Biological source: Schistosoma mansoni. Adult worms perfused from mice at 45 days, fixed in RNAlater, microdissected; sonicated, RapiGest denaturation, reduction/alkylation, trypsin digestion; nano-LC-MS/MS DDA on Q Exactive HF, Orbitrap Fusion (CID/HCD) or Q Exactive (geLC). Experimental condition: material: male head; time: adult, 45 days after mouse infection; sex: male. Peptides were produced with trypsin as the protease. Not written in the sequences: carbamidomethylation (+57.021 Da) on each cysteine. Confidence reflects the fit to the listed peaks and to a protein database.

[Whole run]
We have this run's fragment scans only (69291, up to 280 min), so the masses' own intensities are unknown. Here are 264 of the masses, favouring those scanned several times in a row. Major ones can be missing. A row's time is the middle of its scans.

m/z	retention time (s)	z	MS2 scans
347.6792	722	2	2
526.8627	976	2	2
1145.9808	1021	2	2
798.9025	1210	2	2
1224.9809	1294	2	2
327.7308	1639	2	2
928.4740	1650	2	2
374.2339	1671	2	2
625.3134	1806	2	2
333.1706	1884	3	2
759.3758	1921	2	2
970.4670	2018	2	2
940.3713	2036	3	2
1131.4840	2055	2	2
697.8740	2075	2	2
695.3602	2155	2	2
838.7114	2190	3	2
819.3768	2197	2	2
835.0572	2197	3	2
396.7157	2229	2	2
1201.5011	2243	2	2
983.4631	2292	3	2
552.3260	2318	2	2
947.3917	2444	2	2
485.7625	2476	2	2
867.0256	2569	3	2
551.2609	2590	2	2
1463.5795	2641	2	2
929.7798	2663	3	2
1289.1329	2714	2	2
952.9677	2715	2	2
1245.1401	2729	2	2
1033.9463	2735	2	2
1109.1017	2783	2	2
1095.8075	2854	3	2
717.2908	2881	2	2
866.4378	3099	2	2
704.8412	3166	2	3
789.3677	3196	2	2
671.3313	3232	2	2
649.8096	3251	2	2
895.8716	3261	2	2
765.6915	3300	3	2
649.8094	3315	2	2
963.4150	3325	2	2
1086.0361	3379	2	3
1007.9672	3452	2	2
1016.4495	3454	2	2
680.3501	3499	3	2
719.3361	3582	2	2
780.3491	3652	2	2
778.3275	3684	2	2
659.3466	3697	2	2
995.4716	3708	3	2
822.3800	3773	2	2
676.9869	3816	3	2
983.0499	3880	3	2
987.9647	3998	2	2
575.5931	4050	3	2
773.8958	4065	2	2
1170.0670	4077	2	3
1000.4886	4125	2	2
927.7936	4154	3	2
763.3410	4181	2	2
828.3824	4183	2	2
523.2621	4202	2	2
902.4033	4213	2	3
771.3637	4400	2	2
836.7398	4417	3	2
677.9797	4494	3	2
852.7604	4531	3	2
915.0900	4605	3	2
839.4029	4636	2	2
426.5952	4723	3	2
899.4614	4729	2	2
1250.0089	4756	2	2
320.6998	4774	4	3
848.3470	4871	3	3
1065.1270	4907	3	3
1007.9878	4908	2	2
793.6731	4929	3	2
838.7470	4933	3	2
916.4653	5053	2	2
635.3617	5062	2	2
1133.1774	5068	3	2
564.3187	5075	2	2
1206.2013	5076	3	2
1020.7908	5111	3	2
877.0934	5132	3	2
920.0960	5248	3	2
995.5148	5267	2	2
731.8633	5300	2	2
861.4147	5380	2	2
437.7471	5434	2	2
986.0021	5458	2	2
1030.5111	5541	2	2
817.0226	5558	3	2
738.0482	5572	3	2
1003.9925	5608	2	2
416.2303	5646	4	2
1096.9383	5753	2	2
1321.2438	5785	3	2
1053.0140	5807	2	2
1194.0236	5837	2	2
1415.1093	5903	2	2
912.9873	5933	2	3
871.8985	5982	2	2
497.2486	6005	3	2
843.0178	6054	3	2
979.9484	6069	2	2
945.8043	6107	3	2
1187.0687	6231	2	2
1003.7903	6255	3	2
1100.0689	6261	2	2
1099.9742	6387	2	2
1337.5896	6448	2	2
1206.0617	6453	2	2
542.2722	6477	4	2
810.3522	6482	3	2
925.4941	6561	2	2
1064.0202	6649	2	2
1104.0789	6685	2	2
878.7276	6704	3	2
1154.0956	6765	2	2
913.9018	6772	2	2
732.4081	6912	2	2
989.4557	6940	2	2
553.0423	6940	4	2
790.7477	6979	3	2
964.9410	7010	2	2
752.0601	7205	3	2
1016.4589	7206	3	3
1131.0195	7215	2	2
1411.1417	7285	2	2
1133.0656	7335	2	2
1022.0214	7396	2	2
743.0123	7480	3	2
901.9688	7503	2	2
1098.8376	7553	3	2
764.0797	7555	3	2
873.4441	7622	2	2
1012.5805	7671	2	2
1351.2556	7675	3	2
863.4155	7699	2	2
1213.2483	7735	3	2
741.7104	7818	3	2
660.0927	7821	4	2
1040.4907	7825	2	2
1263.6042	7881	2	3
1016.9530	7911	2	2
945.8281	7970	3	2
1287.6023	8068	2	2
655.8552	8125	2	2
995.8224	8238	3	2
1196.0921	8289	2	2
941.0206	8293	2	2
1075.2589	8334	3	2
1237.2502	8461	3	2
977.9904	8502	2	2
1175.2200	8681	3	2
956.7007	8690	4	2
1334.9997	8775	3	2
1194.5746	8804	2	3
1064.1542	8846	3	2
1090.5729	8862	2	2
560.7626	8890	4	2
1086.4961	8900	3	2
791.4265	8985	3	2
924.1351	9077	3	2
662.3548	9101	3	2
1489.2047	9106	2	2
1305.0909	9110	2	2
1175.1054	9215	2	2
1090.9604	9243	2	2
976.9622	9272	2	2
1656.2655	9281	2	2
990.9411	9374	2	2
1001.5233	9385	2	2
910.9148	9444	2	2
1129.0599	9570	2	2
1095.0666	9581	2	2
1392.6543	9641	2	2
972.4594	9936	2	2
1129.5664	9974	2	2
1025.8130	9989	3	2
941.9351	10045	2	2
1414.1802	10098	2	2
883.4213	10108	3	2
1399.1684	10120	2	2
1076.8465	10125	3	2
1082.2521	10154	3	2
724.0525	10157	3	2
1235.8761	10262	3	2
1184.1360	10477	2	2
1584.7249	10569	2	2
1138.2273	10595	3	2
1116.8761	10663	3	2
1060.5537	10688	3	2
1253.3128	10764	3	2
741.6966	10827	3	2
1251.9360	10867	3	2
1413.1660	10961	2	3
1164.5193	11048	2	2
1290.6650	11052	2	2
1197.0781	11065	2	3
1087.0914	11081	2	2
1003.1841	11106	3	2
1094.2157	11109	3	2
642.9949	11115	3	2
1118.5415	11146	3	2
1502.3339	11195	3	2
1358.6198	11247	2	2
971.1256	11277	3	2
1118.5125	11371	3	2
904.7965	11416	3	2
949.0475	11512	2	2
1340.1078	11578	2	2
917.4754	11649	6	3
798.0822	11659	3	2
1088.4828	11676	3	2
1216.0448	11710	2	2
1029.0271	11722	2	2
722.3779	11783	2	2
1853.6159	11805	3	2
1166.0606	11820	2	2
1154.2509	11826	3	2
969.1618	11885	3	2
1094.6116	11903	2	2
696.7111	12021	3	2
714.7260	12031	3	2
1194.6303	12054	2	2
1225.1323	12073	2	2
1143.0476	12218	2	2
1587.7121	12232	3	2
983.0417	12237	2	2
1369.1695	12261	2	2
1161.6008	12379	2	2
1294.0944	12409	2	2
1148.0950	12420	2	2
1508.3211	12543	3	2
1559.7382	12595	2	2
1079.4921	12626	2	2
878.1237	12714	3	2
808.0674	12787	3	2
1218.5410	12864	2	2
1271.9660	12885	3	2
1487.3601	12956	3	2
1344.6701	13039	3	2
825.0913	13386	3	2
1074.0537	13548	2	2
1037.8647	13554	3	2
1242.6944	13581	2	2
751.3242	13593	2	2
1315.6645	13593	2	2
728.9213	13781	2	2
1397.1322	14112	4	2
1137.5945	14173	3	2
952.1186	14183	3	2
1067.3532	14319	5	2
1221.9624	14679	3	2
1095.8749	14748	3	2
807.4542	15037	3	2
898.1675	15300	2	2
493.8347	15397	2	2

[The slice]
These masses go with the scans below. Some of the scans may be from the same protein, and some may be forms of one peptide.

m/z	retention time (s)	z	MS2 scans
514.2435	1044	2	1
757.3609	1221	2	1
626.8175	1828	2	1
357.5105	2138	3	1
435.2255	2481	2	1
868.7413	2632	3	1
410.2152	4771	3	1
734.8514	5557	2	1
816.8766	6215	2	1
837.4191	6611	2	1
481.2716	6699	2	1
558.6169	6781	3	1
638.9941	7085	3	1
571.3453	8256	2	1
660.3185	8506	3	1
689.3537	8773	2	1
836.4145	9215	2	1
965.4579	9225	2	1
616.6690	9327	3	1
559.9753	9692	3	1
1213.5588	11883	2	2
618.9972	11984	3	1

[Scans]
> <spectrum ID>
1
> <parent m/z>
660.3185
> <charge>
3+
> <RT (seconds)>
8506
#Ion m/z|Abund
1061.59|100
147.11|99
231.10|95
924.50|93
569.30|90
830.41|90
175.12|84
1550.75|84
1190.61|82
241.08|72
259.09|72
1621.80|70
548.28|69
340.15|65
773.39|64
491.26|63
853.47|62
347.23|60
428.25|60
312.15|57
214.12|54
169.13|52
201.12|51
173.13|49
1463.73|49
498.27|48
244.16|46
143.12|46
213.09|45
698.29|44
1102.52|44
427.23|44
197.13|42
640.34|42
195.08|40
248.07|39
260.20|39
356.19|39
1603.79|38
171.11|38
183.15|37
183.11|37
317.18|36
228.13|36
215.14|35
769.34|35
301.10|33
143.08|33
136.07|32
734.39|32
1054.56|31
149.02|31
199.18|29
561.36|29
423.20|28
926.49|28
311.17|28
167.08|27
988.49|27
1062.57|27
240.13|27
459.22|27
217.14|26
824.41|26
Sequence: EEVASCIEHAYETLSLK (99%)
From: 26S proteasome non-ATPase regulatory subunit 8 (G4M1T7)
Peak annotations: 147.11 (y1 +K), 260.20 (y2 +L), 347.23 (y3 +S), 561.36 (y5 +TL), 853.47 (y7 +YE), 924.50 (y8 +A), 1190.61 (y10 +EH), 1463.73 (y12 +CI), 1550.75 (y13 +S), 1621.80 (y14 +A), 259.09 (b2 +EE), 1603.79 (y14-H2O), 241.08 (b2-H2O), 340.15 (b3-H2O), 231.10 (a2)

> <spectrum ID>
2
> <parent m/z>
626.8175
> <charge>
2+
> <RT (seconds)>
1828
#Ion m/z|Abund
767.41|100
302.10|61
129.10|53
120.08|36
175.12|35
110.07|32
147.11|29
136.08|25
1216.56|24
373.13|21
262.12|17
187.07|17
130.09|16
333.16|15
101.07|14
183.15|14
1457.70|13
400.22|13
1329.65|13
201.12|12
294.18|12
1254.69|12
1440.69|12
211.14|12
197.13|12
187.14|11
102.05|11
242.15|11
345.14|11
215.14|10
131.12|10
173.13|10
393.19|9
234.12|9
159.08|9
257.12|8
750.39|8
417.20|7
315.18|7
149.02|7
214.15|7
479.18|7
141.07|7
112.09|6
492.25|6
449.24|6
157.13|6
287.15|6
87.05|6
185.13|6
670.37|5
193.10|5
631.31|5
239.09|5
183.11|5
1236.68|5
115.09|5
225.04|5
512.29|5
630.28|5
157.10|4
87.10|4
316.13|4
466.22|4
Sequence: ADDAIPSAHVTR (99%)
From: 26S proteasome non-ATPase regulatory subunit 8 (G4M1T7)
Peak annotations: 175.12 (y1 +R), 512.29 (y4 +HVT), 670.37 (y6 +SA), 767.41 (y7 +P), 187.07 (b2 +AD), 302.10 (b3 +D), 373.13 (b4 +A), 750.39 (y7-NH3), 159.08 (a2), 345.14 (a4), 393.19 (int PSAH), 492.25 (int PSAHV), 110.07 (immonium H), 112.09 (immonium R-NH3)

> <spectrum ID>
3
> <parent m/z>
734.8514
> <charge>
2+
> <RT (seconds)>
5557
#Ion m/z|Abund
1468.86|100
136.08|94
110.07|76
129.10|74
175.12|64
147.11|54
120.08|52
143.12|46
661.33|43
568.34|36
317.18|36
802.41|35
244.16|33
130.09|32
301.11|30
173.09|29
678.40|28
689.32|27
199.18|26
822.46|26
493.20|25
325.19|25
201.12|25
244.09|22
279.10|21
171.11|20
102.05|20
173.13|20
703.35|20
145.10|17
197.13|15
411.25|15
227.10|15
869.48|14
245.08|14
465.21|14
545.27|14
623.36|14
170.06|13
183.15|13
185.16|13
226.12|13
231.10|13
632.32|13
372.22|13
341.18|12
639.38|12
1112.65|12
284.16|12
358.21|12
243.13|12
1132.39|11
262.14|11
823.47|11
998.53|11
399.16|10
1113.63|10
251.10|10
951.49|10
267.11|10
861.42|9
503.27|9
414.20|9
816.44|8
Sequence: STLEIAAM(+15.99)LCSEK (60%); none of these (40%)
From: 26S proteasome non-ATPase regulatory subunit 8 (G4M1T7), if the peptide is right
Peak annotations: 147.11 (y1 +K), 129.10 (y1-H2O), 130.09 (y1-NH3), 284.16 (b3-H2O), 102.05 (immonium E)

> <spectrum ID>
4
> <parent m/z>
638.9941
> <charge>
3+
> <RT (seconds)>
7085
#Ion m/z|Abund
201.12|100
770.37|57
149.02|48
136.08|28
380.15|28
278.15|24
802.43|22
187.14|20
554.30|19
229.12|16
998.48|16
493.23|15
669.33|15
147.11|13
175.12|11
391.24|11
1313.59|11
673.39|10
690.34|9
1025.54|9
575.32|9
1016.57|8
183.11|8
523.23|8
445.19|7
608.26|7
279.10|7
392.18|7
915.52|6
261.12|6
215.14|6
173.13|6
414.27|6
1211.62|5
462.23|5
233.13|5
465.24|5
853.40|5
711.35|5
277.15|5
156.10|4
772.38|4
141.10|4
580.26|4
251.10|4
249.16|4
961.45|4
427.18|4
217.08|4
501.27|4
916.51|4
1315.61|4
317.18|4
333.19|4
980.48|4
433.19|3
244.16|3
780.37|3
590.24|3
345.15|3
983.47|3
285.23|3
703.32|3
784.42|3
Sequence: IPYVKPSEFYDIEASR picked at isotope +1 (90%)
From: DUF862 domain-containing protein (A0A3Q0KGT8)
Peak annotations: 175.12 (y1 +R), 333.19 (y3 +AS), 462.23 (y4 +E), 575.32 (y5 +I), 690.34 (y6 +D), 853.40 (y7 +Y), 1313.59 (y11), 136.08 (immonium Y)

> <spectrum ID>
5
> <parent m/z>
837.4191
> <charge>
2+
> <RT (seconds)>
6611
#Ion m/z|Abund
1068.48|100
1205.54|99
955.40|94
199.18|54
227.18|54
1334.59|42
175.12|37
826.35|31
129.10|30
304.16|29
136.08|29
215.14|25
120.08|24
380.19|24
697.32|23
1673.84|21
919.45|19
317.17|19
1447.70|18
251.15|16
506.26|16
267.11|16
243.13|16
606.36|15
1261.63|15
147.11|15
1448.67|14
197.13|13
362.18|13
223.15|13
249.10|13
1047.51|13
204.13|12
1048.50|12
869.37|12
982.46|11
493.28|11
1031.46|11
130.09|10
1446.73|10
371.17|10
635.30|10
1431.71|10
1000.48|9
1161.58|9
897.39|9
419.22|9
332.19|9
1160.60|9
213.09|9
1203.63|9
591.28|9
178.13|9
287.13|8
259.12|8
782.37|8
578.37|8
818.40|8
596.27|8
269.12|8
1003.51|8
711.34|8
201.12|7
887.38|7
Sequence: LLLEHLEETYEER (99%)
From: Glutathione S-transferase class-mu 26 kDa isozyme (P15964)
Peak annotations: 175.12 (y1 +R), 304.16 (y2 +E), 596.27 (y4 +YE), 697.32 (y5 +T), 826.35 (y6 +E), 955.40 (y7 +E), 1068.48 (y8 +L), 1205.54 (y9 +H), 1334.59 (y10 +E), 227.18 (b2 +LL), 606.36 (b5 +LEH), 287.13 (y2-NH3), 199.18 (a2), 1673.84 (p), 223.15 (int HL-CO), 249.10 (int EH-H2O), 251.15 (int HL), 267.11 (int EH), 362.18 (int LEH-H2O), 380.19 (int LEH), 136.08 (immonium Y)
Probable co-eluting peptide: EIETYHNLLEGGQEDFESSGAGK [z=3] - 147.11 (y1), 204.13 (y2), 243.13 (b2), 332.19 (y4), 419.22 (y5), 506.26 (y6), 782.37 (y8), 1000.48 (b8)

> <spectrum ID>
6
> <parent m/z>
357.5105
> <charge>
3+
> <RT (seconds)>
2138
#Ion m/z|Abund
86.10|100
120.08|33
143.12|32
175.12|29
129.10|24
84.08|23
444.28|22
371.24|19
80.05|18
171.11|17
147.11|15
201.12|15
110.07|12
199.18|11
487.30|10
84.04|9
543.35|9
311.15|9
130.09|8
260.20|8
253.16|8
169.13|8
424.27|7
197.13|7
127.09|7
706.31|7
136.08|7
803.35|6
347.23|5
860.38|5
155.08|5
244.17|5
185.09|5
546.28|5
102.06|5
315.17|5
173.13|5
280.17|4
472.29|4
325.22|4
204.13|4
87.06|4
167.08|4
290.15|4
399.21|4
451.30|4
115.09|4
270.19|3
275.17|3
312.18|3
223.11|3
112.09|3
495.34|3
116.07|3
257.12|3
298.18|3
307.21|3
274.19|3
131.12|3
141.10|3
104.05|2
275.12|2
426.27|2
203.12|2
Sequence: LPGPCFSHR (99%)
From: Adenine phosphoribosyltransferase (G4VQJ4)
Peak annotations: 175.12 (y1 +R), 312.18 (y2 +H), 399.21 (y3 +S), 546.28 (y4 +F), 706.31 (y5 +C), 803.35 (y6 +P), 860.38 (y7 +G), 86.10 (immonium L/I), 110.07 (immonium H), 112.09 (immonium R-NH3), 120.08 (immonium F)

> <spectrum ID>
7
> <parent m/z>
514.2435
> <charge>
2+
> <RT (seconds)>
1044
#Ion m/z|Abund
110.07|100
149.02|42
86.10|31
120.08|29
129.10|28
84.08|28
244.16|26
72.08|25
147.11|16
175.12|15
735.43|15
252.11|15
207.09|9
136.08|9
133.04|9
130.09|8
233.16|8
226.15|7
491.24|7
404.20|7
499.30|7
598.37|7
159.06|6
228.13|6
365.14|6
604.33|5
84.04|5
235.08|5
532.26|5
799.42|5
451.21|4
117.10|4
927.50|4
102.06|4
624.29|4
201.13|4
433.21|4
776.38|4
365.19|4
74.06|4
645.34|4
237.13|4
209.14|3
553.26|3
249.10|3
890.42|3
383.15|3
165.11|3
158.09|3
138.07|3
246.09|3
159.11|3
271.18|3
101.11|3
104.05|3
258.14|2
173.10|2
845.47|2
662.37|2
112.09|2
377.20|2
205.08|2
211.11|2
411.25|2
Sequence: HNMLGACPK (99%)
From: Glutathione S-transferase class-mu 26 kDa isozyme (P15964)
Peak annotations: 147.11 (y1 +K), 244.16 (y2 +P), 404.20 (y3 +C), 532.26 (y5 +GA), 645.34 (y6 +L), 776.38 (y7 +M), 890.42 (y8 +N), 252.11 (b2 +HN), 383.15 (b3 +M), 553.26 (b5 +LG), 624.29 (b6 +A), 129.10 (y1-H2O), 130.09 (y1-NH3), 226.15 (y2-H2O), 235.08 (b2-NH3), 365.14 (b3-H2O), 246.09 (int NM), 84.08 (immonium K-NH3), 86.10 (immonium L/I), 101.11 (immonium K), 104.05 (immonium M), 110.07 (immonium H), 133.04 (immonium C(cam))

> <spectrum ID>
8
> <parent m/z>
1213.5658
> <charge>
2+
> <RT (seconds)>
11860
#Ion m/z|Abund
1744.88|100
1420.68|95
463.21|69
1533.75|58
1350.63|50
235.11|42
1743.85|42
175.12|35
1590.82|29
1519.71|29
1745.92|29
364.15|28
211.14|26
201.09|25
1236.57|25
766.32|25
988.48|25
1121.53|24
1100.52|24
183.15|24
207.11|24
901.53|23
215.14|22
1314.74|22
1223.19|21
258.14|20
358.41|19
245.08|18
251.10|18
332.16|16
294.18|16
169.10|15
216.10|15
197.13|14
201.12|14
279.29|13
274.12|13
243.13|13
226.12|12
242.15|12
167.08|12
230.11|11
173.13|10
Sequence: YAEACSPLLALDELITSDQCR picked at isotope +1 (90%)
From: DUF862 domain-containing protein (A0A3Q0KGT8)
Peak annotations: 175.12 (y1 +R), 463.21 (y3 +QC), 766.32 (y6 +TSD), 1121.53 (y9 +ELI), 1236.57 (y10 +D), 1420.68 (y12 +AL), 1533.75 (y13 +L), 235.11 (b2 +YA), 364.15 (b3 +E), 207.11 (a2)

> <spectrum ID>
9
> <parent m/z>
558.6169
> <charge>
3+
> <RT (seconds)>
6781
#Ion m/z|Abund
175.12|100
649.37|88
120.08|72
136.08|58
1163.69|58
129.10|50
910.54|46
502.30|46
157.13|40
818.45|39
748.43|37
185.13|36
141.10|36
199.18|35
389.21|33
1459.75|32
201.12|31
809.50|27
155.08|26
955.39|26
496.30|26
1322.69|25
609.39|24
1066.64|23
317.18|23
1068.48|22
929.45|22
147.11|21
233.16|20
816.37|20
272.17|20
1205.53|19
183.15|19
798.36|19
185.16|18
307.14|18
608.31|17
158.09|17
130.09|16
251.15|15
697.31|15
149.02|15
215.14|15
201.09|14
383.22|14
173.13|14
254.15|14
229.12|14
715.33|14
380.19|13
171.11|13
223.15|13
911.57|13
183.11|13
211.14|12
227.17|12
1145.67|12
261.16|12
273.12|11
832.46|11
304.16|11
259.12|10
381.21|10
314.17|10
The same neutral mass as scan 5, in a different charge state, but 3 min later. The peaks in common include that scan's b2, y1, y2, y5, y7, y8 and y9.
Sequence: LLLEHLEETYEER (99%)
From: Glutathione S-transferase class-mu 26 kDa isozyme (P15964)
Peak annotations: 175.12 (y1 +R), 304.16 (y2 +E), 697.31 (y5 +TYE), 955.39 (y7 +EE), 1068.48 (y8 +L), 1205.53 (y9 +H), 227.17 (b2 +LL), 158.09 (y1-NH3), 715.33 (y11-H2O 2+), 199.18 (a2), 380.19 (int LEH), 136.08 (immonium Y)

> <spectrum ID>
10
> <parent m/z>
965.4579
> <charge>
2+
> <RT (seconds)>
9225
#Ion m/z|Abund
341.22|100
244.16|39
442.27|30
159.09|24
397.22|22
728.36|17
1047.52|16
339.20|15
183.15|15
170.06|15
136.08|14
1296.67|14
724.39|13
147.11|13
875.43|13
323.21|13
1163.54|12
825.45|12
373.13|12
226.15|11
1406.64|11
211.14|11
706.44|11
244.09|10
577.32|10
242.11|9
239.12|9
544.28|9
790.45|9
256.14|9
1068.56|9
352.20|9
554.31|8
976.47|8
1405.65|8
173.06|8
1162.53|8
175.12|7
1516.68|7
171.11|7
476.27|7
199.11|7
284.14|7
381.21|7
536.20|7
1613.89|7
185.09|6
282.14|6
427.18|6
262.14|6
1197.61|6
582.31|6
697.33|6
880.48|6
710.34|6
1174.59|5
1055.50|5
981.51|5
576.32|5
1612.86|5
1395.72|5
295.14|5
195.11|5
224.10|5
Sequence: WPLQGWDATFGGGDTPPK (99%)
From: Glutathione S-transferase class-mu 26 kDa isozyme (P15964)
Peak annotations: 147.11 (y1 +K), 244.16 (y2 +P), 341.22 (y3 +P), 442.27 (y4 +T), 728.36 (y8), 875.43 (y9 +F), 976.47 (y10 +T), 1047.52 (y11 +A), 1162.53 (y12 +D), 1405.65 (y14 +GW), 284.14 (b2 +WP), 397.22 (b3 +L), 582.31 (b5 +QG), 1055.50 (b9), 226.15 (y2-H2O), 323.21 (y3-H2O), 710.34 (y8-H2O), 1516.68 (y15-NH3), 256.14 (a2), 554.31 (a5), 171.11 (int TP-CO), 173.06 (int GD), 183.15 (int PL-CO), 195.11 (int PP), 199.11 (int TP), 211.14 (int PL), 339.20 (int PLQ), 697.33 (int PLQGWD), 159.09 (immonium W), 1406.64 (y14 M+1)

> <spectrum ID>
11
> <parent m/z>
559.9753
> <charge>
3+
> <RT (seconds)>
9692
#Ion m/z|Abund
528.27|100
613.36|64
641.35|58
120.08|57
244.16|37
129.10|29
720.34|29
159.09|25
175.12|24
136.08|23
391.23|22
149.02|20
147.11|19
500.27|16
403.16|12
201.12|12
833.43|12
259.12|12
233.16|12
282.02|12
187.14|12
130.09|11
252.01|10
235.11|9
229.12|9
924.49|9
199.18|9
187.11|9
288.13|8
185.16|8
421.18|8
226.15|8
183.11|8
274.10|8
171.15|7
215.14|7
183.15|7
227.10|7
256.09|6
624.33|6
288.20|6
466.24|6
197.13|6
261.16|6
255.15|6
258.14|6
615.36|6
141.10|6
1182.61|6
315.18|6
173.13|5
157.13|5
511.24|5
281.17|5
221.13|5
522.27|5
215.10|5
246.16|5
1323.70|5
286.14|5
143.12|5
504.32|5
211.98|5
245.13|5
Sequence: RAWNLLDGTFIFPK (99%)
From: 26S proteasome non-ATPase regulatory subunit 8 (G4M1T7)
Peak annotations: 147.11 (y1 +K), 244.16 (y2 +P), 391.23 (y3 +F), 504.32 (y4 +I), 924.49 (y8), 528.27 (b4), 641.35 (b5 +L), 129.10 (y1-H2O), 130.09 (y1-NH3), 226.15 (y2-H2O), 511.24 (b4-NH3), 500.27 (a4), 613.36 (a5), 256.09 (int DGT-H2O), 274.10 (int DGT), 286.14 (int LDG), 120.08 (immonium F), 159.09 (immonium W)

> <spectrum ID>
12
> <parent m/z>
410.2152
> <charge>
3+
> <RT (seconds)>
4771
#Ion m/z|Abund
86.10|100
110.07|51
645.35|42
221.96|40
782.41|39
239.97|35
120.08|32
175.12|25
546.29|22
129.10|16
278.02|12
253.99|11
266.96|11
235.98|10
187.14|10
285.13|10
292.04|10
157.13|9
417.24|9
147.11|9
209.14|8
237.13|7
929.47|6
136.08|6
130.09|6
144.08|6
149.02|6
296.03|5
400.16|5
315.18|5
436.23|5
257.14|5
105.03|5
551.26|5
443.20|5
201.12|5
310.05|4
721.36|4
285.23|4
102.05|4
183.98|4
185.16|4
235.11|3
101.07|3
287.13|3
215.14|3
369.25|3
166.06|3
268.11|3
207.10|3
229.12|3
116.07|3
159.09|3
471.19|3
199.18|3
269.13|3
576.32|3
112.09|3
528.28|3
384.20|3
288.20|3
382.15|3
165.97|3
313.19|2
Sequence: LADFHVELER (99%)
From: 26S proteasome non-ATPase regulatory subunit 8 (G4M1T7)
Peak annotations: 175.12 (y1 +R), 417.24 (y3 +LE), 546.29 (y4 +E), 645.35 (y5 +V), 782.41 (y6 +H), 929.47 (y7 +F), 287.13 (y2-NH3), 528.28 (y4-H2O), 157.13 (a2), 201.12 (int VE-CO), 209.14 (int HV-CO), 229.12 (int VE), 237.13 (int HV), 257.14 (int FH-CO), 285.13 (int FH), 384.20 (int FHV), 400.16 (int DFH), 86.10 (immonium L/I), 102.05 (immonium E), 110.07 (immonium H), 112.09 (immonium R-NH3), 120.08 (immonium F)

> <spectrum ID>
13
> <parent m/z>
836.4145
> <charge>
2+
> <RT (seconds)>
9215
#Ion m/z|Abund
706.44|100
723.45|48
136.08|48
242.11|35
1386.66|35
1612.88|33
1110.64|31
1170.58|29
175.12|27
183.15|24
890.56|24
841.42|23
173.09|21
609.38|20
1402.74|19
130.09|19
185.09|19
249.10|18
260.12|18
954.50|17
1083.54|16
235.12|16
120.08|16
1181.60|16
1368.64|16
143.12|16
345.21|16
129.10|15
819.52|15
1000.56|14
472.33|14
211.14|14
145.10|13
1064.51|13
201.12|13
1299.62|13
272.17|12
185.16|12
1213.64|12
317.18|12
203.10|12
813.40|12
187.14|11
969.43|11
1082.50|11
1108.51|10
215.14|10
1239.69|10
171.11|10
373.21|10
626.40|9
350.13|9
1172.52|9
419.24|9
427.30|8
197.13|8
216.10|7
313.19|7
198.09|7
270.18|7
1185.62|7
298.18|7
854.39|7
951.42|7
Sequence: TALSESEIFNYLER (99%)
From: DUF862 domain-containing protein (A0A3Q0KGT8)
Peak annotations: 175.12 (y1 +R), 841.42 (y6), 954.50 (y7 +I), 1083.54 (y8 +E), 1170.58 (y9 +S), 1299.62 (y10 +E), 1386.66 (y11 +S), 173.09 (b2 +TA), 373.21 (b4 +LS), 813.40 (b8-H2O), 145.10 (a2), 345.21 (a4), 120.08 (immonium F), 136.08 (immonium Y)

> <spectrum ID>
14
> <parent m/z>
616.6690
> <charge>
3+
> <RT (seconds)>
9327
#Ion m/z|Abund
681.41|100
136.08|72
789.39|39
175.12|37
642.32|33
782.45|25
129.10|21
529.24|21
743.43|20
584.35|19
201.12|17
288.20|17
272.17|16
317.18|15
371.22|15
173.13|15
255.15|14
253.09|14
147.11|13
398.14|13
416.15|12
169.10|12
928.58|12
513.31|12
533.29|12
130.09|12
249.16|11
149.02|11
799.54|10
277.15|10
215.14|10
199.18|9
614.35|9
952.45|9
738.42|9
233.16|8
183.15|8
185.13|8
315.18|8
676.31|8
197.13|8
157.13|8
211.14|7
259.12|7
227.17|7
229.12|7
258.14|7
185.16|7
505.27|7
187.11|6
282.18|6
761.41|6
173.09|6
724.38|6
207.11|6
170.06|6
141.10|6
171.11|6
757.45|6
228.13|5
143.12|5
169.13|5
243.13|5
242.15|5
Sequence: not identified

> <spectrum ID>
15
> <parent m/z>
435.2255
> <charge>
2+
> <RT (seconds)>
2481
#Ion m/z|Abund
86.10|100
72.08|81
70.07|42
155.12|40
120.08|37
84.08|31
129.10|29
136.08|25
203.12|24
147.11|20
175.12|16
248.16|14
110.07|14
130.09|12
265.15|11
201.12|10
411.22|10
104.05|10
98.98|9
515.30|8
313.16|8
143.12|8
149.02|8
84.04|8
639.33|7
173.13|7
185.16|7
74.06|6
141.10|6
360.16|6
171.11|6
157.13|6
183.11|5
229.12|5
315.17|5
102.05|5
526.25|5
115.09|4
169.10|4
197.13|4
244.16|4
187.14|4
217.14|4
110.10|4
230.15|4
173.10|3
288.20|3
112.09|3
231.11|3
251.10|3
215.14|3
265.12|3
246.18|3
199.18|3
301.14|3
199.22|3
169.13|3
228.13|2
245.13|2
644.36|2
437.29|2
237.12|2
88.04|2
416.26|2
Sequence: VMLDYTK (98%)
From: 26S proteasome non-ATPase regulatory subunit 8 (G4M1T7)
Peak annotations: 147.11 (y1 +K), 248.16 (y2 +T), 411.22 (y3 +Y), 526.25 (y4 +D), 639.33 (y5 +L), 231.11 (b2 +VM), 129.10 (y1-H2O), 130.09 (y1-NH3), 230.15 (y2-H2O), 203.12 (a2), 201.12 (int LD-CO), 217.14 (int ML-CO), 229.12 (int LD), 237.12 (int YT-CO), 245.13 (int ML), 265.12 (int YT), 360.16 (int MLD), 72.08 (immonium V), 74.06 (immonium T), 84.08 (immonium K-NH3), 86.10 (immonium L/I), 88.04 (immonium D), 104.05 (immonium M), 136.08 (immonium Y)

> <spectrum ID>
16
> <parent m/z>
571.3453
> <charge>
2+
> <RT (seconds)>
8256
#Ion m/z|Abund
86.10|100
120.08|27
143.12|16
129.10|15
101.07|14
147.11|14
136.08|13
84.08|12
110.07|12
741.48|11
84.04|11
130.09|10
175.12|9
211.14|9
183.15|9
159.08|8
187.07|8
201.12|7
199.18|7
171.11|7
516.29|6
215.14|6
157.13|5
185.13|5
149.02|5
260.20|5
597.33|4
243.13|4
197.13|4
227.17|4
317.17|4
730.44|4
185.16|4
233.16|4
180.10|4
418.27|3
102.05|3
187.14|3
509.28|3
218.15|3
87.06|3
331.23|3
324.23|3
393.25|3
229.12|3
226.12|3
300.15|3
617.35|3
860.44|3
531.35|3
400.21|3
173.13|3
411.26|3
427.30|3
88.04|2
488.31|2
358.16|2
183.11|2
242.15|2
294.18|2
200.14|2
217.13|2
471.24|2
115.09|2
Sequence: DALTPLISLAK (99%)
From: Cytochrome b-c1 complex subunit 10 (c4298_g1_i1, A0A146MGE6)
Peak annotations: 147.11 (y1 +K), 218.15 (y2 +A), 331.23 (y3 +L), 418.27 (y4 +S), 531.35 (y5 +I), 741.48 (y7 +PL), 187.07 (b2 +DA), 300.15 (b3 +L), 129.10 (y1-H2O), 130.09 (y1-NH3), 200.14 (y2-H2O), 201.12 (y2-NH3), 88.04 (a1), 159.08 (a2), 324.23 (int PLI), 411.26 (int PLIS), 84.08 (immonium K-NH3), 86.10 (immonium L/I)

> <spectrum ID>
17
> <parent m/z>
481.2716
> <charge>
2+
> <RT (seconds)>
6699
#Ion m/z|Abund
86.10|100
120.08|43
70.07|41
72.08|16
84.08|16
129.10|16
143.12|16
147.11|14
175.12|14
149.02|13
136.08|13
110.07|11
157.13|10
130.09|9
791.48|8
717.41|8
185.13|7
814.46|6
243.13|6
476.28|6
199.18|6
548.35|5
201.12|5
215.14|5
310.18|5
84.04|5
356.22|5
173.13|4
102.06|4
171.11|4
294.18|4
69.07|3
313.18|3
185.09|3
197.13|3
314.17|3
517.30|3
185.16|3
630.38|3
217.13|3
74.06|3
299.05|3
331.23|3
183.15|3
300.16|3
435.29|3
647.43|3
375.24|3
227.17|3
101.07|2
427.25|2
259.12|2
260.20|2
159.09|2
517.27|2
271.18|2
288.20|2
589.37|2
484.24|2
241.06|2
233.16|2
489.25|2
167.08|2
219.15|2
Sequence: FPSLADLAK (99%)
From: DUF862 domain-containing protein (A0A3Q0KGT8)
Peak annotations: 147.11 (y1 +K), 331.23 (y3 +LA), 517.30 (y5 +AD), 630.38 (y6 +L), 717.41 (y7 +S), 814.46 (y8 +P), 129.10 (y1-H2O), 130.09 (y1-NH3), 201.12 (y2-NH3), 217.13 (a2), 157.13 (int LA-CO), 167.08 (int PS-H2O), 185.09 (int PS), 185.13 (int LA), 300.16 (int LAD), 484.24 (int PSLAD), 70.07 (immonium P), 84.08 (immonium K-NH3), 86.10 (immonium L/I), 120.08 (immonium F)

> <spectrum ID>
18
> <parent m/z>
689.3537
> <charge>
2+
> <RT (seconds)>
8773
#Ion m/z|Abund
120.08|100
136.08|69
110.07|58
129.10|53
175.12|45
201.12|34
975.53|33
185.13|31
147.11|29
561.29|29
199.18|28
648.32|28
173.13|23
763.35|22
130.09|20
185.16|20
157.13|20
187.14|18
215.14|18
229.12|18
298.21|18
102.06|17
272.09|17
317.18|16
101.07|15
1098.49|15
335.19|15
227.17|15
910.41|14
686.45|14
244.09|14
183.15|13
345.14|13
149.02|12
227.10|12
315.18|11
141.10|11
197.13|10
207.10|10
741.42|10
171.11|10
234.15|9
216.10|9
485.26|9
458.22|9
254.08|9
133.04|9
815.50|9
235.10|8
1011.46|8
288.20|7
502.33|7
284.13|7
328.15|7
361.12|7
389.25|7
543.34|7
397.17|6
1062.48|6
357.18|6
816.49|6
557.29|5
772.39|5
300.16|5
Sequence: DSSICEALLTLR (90%)
From: Subfamily M3A non-peptidase homologue (M03 family) (A0A3Q0KT12)
Peak annotations: 175.12 (y1 +R), 288.20 (y2 +L), 389.25 (y3 +T), 502.33 (y4 +L), 686.45 (y6 +AL), 815.50 (y7 +E), 975.53 (y8 +C), 272.09 (b3-H2O), 102.06 (immonium E), 133.04 (immonium C(cam))

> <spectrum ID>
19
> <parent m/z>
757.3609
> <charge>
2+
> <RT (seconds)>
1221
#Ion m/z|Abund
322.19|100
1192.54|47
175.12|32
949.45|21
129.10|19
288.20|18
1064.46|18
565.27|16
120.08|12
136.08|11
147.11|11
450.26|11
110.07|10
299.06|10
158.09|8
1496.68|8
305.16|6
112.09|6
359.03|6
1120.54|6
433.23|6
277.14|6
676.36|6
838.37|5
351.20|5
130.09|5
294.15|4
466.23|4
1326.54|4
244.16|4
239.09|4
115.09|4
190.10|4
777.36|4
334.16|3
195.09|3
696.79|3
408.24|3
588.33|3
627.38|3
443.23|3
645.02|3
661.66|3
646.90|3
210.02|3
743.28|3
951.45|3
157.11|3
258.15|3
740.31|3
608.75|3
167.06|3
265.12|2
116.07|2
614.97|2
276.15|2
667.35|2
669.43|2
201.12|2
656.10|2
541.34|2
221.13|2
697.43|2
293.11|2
Sequence: VGHRPEGTDGADFR (90%)
From: Protein jagunal 1 (G4VQM4)
Peak annotations: 175.12 (y1 +R), 322.19 (y2 +F), 565.27 (y5 +GAD), 838.37 (y8 +GTD), 1064.46 (y10 +PE), 294.15 (b3 +VGH), 450.26 (b4 +R), 949.45 (b9), 1192.54 (b12 +GAD), 157.11 (y1-H2O), 158.09 (y1-NH3), 305.16 (y2-NH3), 433.23 (b4-NH3), 466.23 (b9-H2O 2+), 129.10 (a2), 195.09 (int GH), 112.09 (immonium R-NH3), 120.08 (immonium F)

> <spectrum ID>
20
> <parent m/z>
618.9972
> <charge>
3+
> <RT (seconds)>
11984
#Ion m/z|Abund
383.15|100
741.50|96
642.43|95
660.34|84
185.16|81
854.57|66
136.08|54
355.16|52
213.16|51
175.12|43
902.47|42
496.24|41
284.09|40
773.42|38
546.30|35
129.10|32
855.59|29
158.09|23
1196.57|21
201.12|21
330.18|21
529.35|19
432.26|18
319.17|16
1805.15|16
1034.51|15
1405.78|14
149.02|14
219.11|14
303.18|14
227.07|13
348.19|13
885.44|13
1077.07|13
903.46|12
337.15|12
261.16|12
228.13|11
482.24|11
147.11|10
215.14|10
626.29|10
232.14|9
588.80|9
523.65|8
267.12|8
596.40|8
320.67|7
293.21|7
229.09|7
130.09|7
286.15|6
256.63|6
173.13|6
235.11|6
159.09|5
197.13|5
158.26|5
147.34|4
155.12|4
Sequence: VLFSLVYMELNNLSGR (99%)
From: Adenine phosphoribosyltransferase (G4VQJ4)
Peak annotations: 175.12 (y1 +R), 232.14 (y2 +G), 319.17 (y3 +S), 432.26 (y4 +L), 546.30 (y5 +N), 660.34 (y6 +N), 773.42 (y7 +L), 902.47 (y8 +E), 1196.57 (y10 +YM), 213.16 (b2 +VL), 158.09 (y1-NH3), 885.44 (y8-NH3), 185.16 (a2), 330.18 (int LFS-H2O), 348.19 (int LFS), 136.08 (immonium Y)

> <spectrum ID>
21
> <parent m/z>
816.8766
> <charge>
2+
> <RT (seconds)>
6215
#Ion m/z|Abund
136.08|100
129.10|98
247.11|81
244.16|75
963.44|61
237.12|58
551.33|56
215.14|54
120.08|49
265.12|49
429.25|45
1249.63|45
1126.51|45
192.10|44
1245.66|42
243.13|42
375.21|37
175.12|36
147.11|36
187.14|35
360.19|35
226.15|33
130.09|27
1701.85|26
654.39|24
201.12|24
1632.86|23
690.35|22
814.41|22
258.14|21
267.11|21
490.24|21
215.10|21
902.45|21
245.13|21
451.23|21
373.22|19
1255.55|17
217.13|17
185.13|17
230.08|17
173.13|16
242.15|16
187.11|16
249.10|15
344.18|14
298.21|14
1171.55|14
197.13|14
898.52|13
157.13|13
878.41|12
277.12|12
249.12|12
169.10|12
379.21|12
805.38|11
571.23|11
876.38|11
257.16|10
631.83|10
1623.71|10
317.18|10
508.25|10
Sequence: YTLEYGTDTVDMPK (99%)
From: Adenine phosphoribosyltransferase (G4VQJ4)
Peak annotations: 147.11 (y1 +K), 244.16 (y2 +P), 375.21 (y3 +M), 490.24 (y4 +D), 690.35 (y6 +TV), 805.38 (y7 +D), 963.44 (y9 +GT), 1126.51 (y10 +Y), 1255.55 (y11 +E), 265.12 (b2 +YT), 129.10 (y1-H2O), 130.09 (y1-NH3), 226.15 (y2-H2O), 247.11 (b2-H2O), 360.19 (b3-H2O), 237.12 (a2), 344.18 (int TLE), 136.08 (immonium Y)

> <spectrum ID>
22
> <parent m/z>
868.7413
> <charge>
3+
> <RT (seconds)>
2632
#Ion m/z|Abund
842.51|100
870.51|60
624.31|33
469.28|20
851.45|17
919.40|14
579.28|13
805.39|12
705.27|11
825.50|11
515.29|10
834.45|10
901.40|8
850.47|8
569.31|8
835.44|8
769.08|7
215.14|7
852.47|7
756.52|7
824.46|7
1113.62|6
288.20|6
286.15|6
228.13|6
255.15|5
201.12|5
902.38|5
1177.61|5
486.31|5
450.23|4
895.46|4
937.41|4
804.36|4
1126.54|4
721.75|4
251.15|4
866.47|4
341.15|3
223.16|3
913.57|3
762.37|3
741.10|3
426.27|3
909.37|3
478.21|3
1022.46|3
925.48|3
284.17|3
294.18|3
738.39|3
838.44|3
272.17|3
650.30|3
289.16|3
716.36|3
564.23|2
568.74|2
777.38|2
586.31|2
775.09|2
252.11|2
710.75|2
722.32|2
Sequence: HNSHDNLTPSSSSLNSSTIPNEHK picked at isotope +1 (90%)
From: DUF862 domain-containing protein (A0A3Q0KGT8)
Peak annotations: 284.17 (y2 +HK), 624.31 (y5 +PNE), 838.44 (y7 +TI), 925.48 (y8 +S), 1126.54 (y10 +NS), 252.11 (b2 +HN), 705.27 (b6), 919.40 (b8 +LT), 901.40 (b8-H2O), 902.38 (b8-NH3)

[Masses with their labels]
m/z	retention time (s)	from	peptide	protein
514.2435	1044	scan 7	HNMLGACPK	Glutathione S-transferase class-mu 26 kDa isozyme (P15964)
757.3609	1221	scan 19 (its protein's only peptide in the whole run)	VGHRPEGTDGADFR	Protein jagunal 1 (G4VQM4) (rests on one peptide)
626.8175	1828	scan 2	ADDAIPSAHVTR	26S proteasome non-ATPase regulatory subunit 8 (G4M1T7)
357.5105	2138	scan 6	LPGPCFSHR	Adenine phosphoribosyltransferase (G4VQJ4)
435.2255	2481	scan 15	VMLDYTK	26S proteasome non-ATPase regulatory subunit 8 (G4M1T7)
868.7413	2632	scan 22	HNSHDNLTPSSSSLNSSTIPNEHK picked at isotope +1	DUF862 domain-containing protein (A0A3Q0KGT8)
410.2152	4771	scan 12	LADFHVELER	26S proteasome non-ATPase regulatory subunit 8 (G4M1T7)
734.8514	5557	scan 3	STLEIAAM(+15.99)LCSEK (uncertain)	26S proteasome non-ATPase regulatory subunit 8 (G4M1T7), if the peptide is right
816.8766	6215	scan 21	YTLEYGTDTVDMPK	Adenine phosphoribosyltransferase (G4VQJ4)
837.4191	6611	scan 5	LLLEHLEETYEER	Glutathione S-transferase class-mu 26 kDa isozyme (P15964)
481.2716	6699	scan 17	FPSLADLAK	DUF862 domain-containing protein (A0A3Q0KGT8)
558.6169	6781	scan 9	LLLEHLEETYEER	Glutathione S-transferase class-mu 26 kDa isozyme (P15964)
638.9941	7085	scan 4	IPYVKPSEFYDIEASR picked at isotope +1	DUF862 domain-containing protein (A0A3Q0KGT8)
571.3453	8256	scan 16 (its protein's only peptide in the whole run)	DALTPLISLAK	Cytochrome b-c1 complex subunit 10 (A0A146MGE6) (rests on one peptide)
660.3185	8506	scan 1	EEVASCIEHAYETLSLK	26S proteasome non-ATPase regulatory subunit 8 (G4M1T7)
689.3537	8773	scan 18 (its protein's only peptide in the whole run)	DSSICEALLTLR	Subfamily M3A non-peptidase homologue (M03 family) (A0A3Q0KT12) (rests on one peptide)
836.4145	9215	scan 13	TALSESEIFNYLER	DUF862 domain-containing protein (A0A3Q0KGT8)
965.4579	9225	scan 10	WPLQGWDATFGGGDTPPK	Glutathione S-transferase class-mu 26 kDa isozyme (P15964)
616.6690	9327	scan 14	unassigned	-
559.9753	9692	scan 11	RAWNLLDGTFIFPK	26S proteasome non-ATPase regulatory subunit 8 (G4M1T7)
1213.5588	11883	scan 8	YAEACSPLLALDELITSDQCR picked at isotope +1	DUF862 domain-containing protein (A0A3Q0KGT8)
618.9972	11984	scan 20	VLFSLVYMELNNLSGR	Adenine phosphoribosyltransferase (G4VQJ4)

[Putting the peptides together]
- Scans 1, 2, 11, 12 and 15: 5 peptides of 26S proteasome non-ATPase regulatory subunit 8 (G4M1T7). These scans cover residues 122-131, 186-202, 223-236 and 241-259 of its 265 residues. Scan 3 may belong here too.
- Scans 4, 8, 13, 17 and 22: 5 peptides of DUF862 domain-containing protein (A0A3Q0KGT8). These scans cover residues 72-85, 228-248, 284-299, 431-439 and 455-478 of its 536 residues.
- Scans 5, 7, 9 and 10: 3 peptides of Glutathione S-transferase class-mu 26 kDa isozyme (P15964). These scans cover residues 19-31, 79-87 and 201-218 of its 218 residues.
- Scans 6, 20 and 21: 3 peptides of Adenine phosphoribosyltransferase (G4VQJ4). These scans cover residues 97-119 and 155-170 of its 186 residues.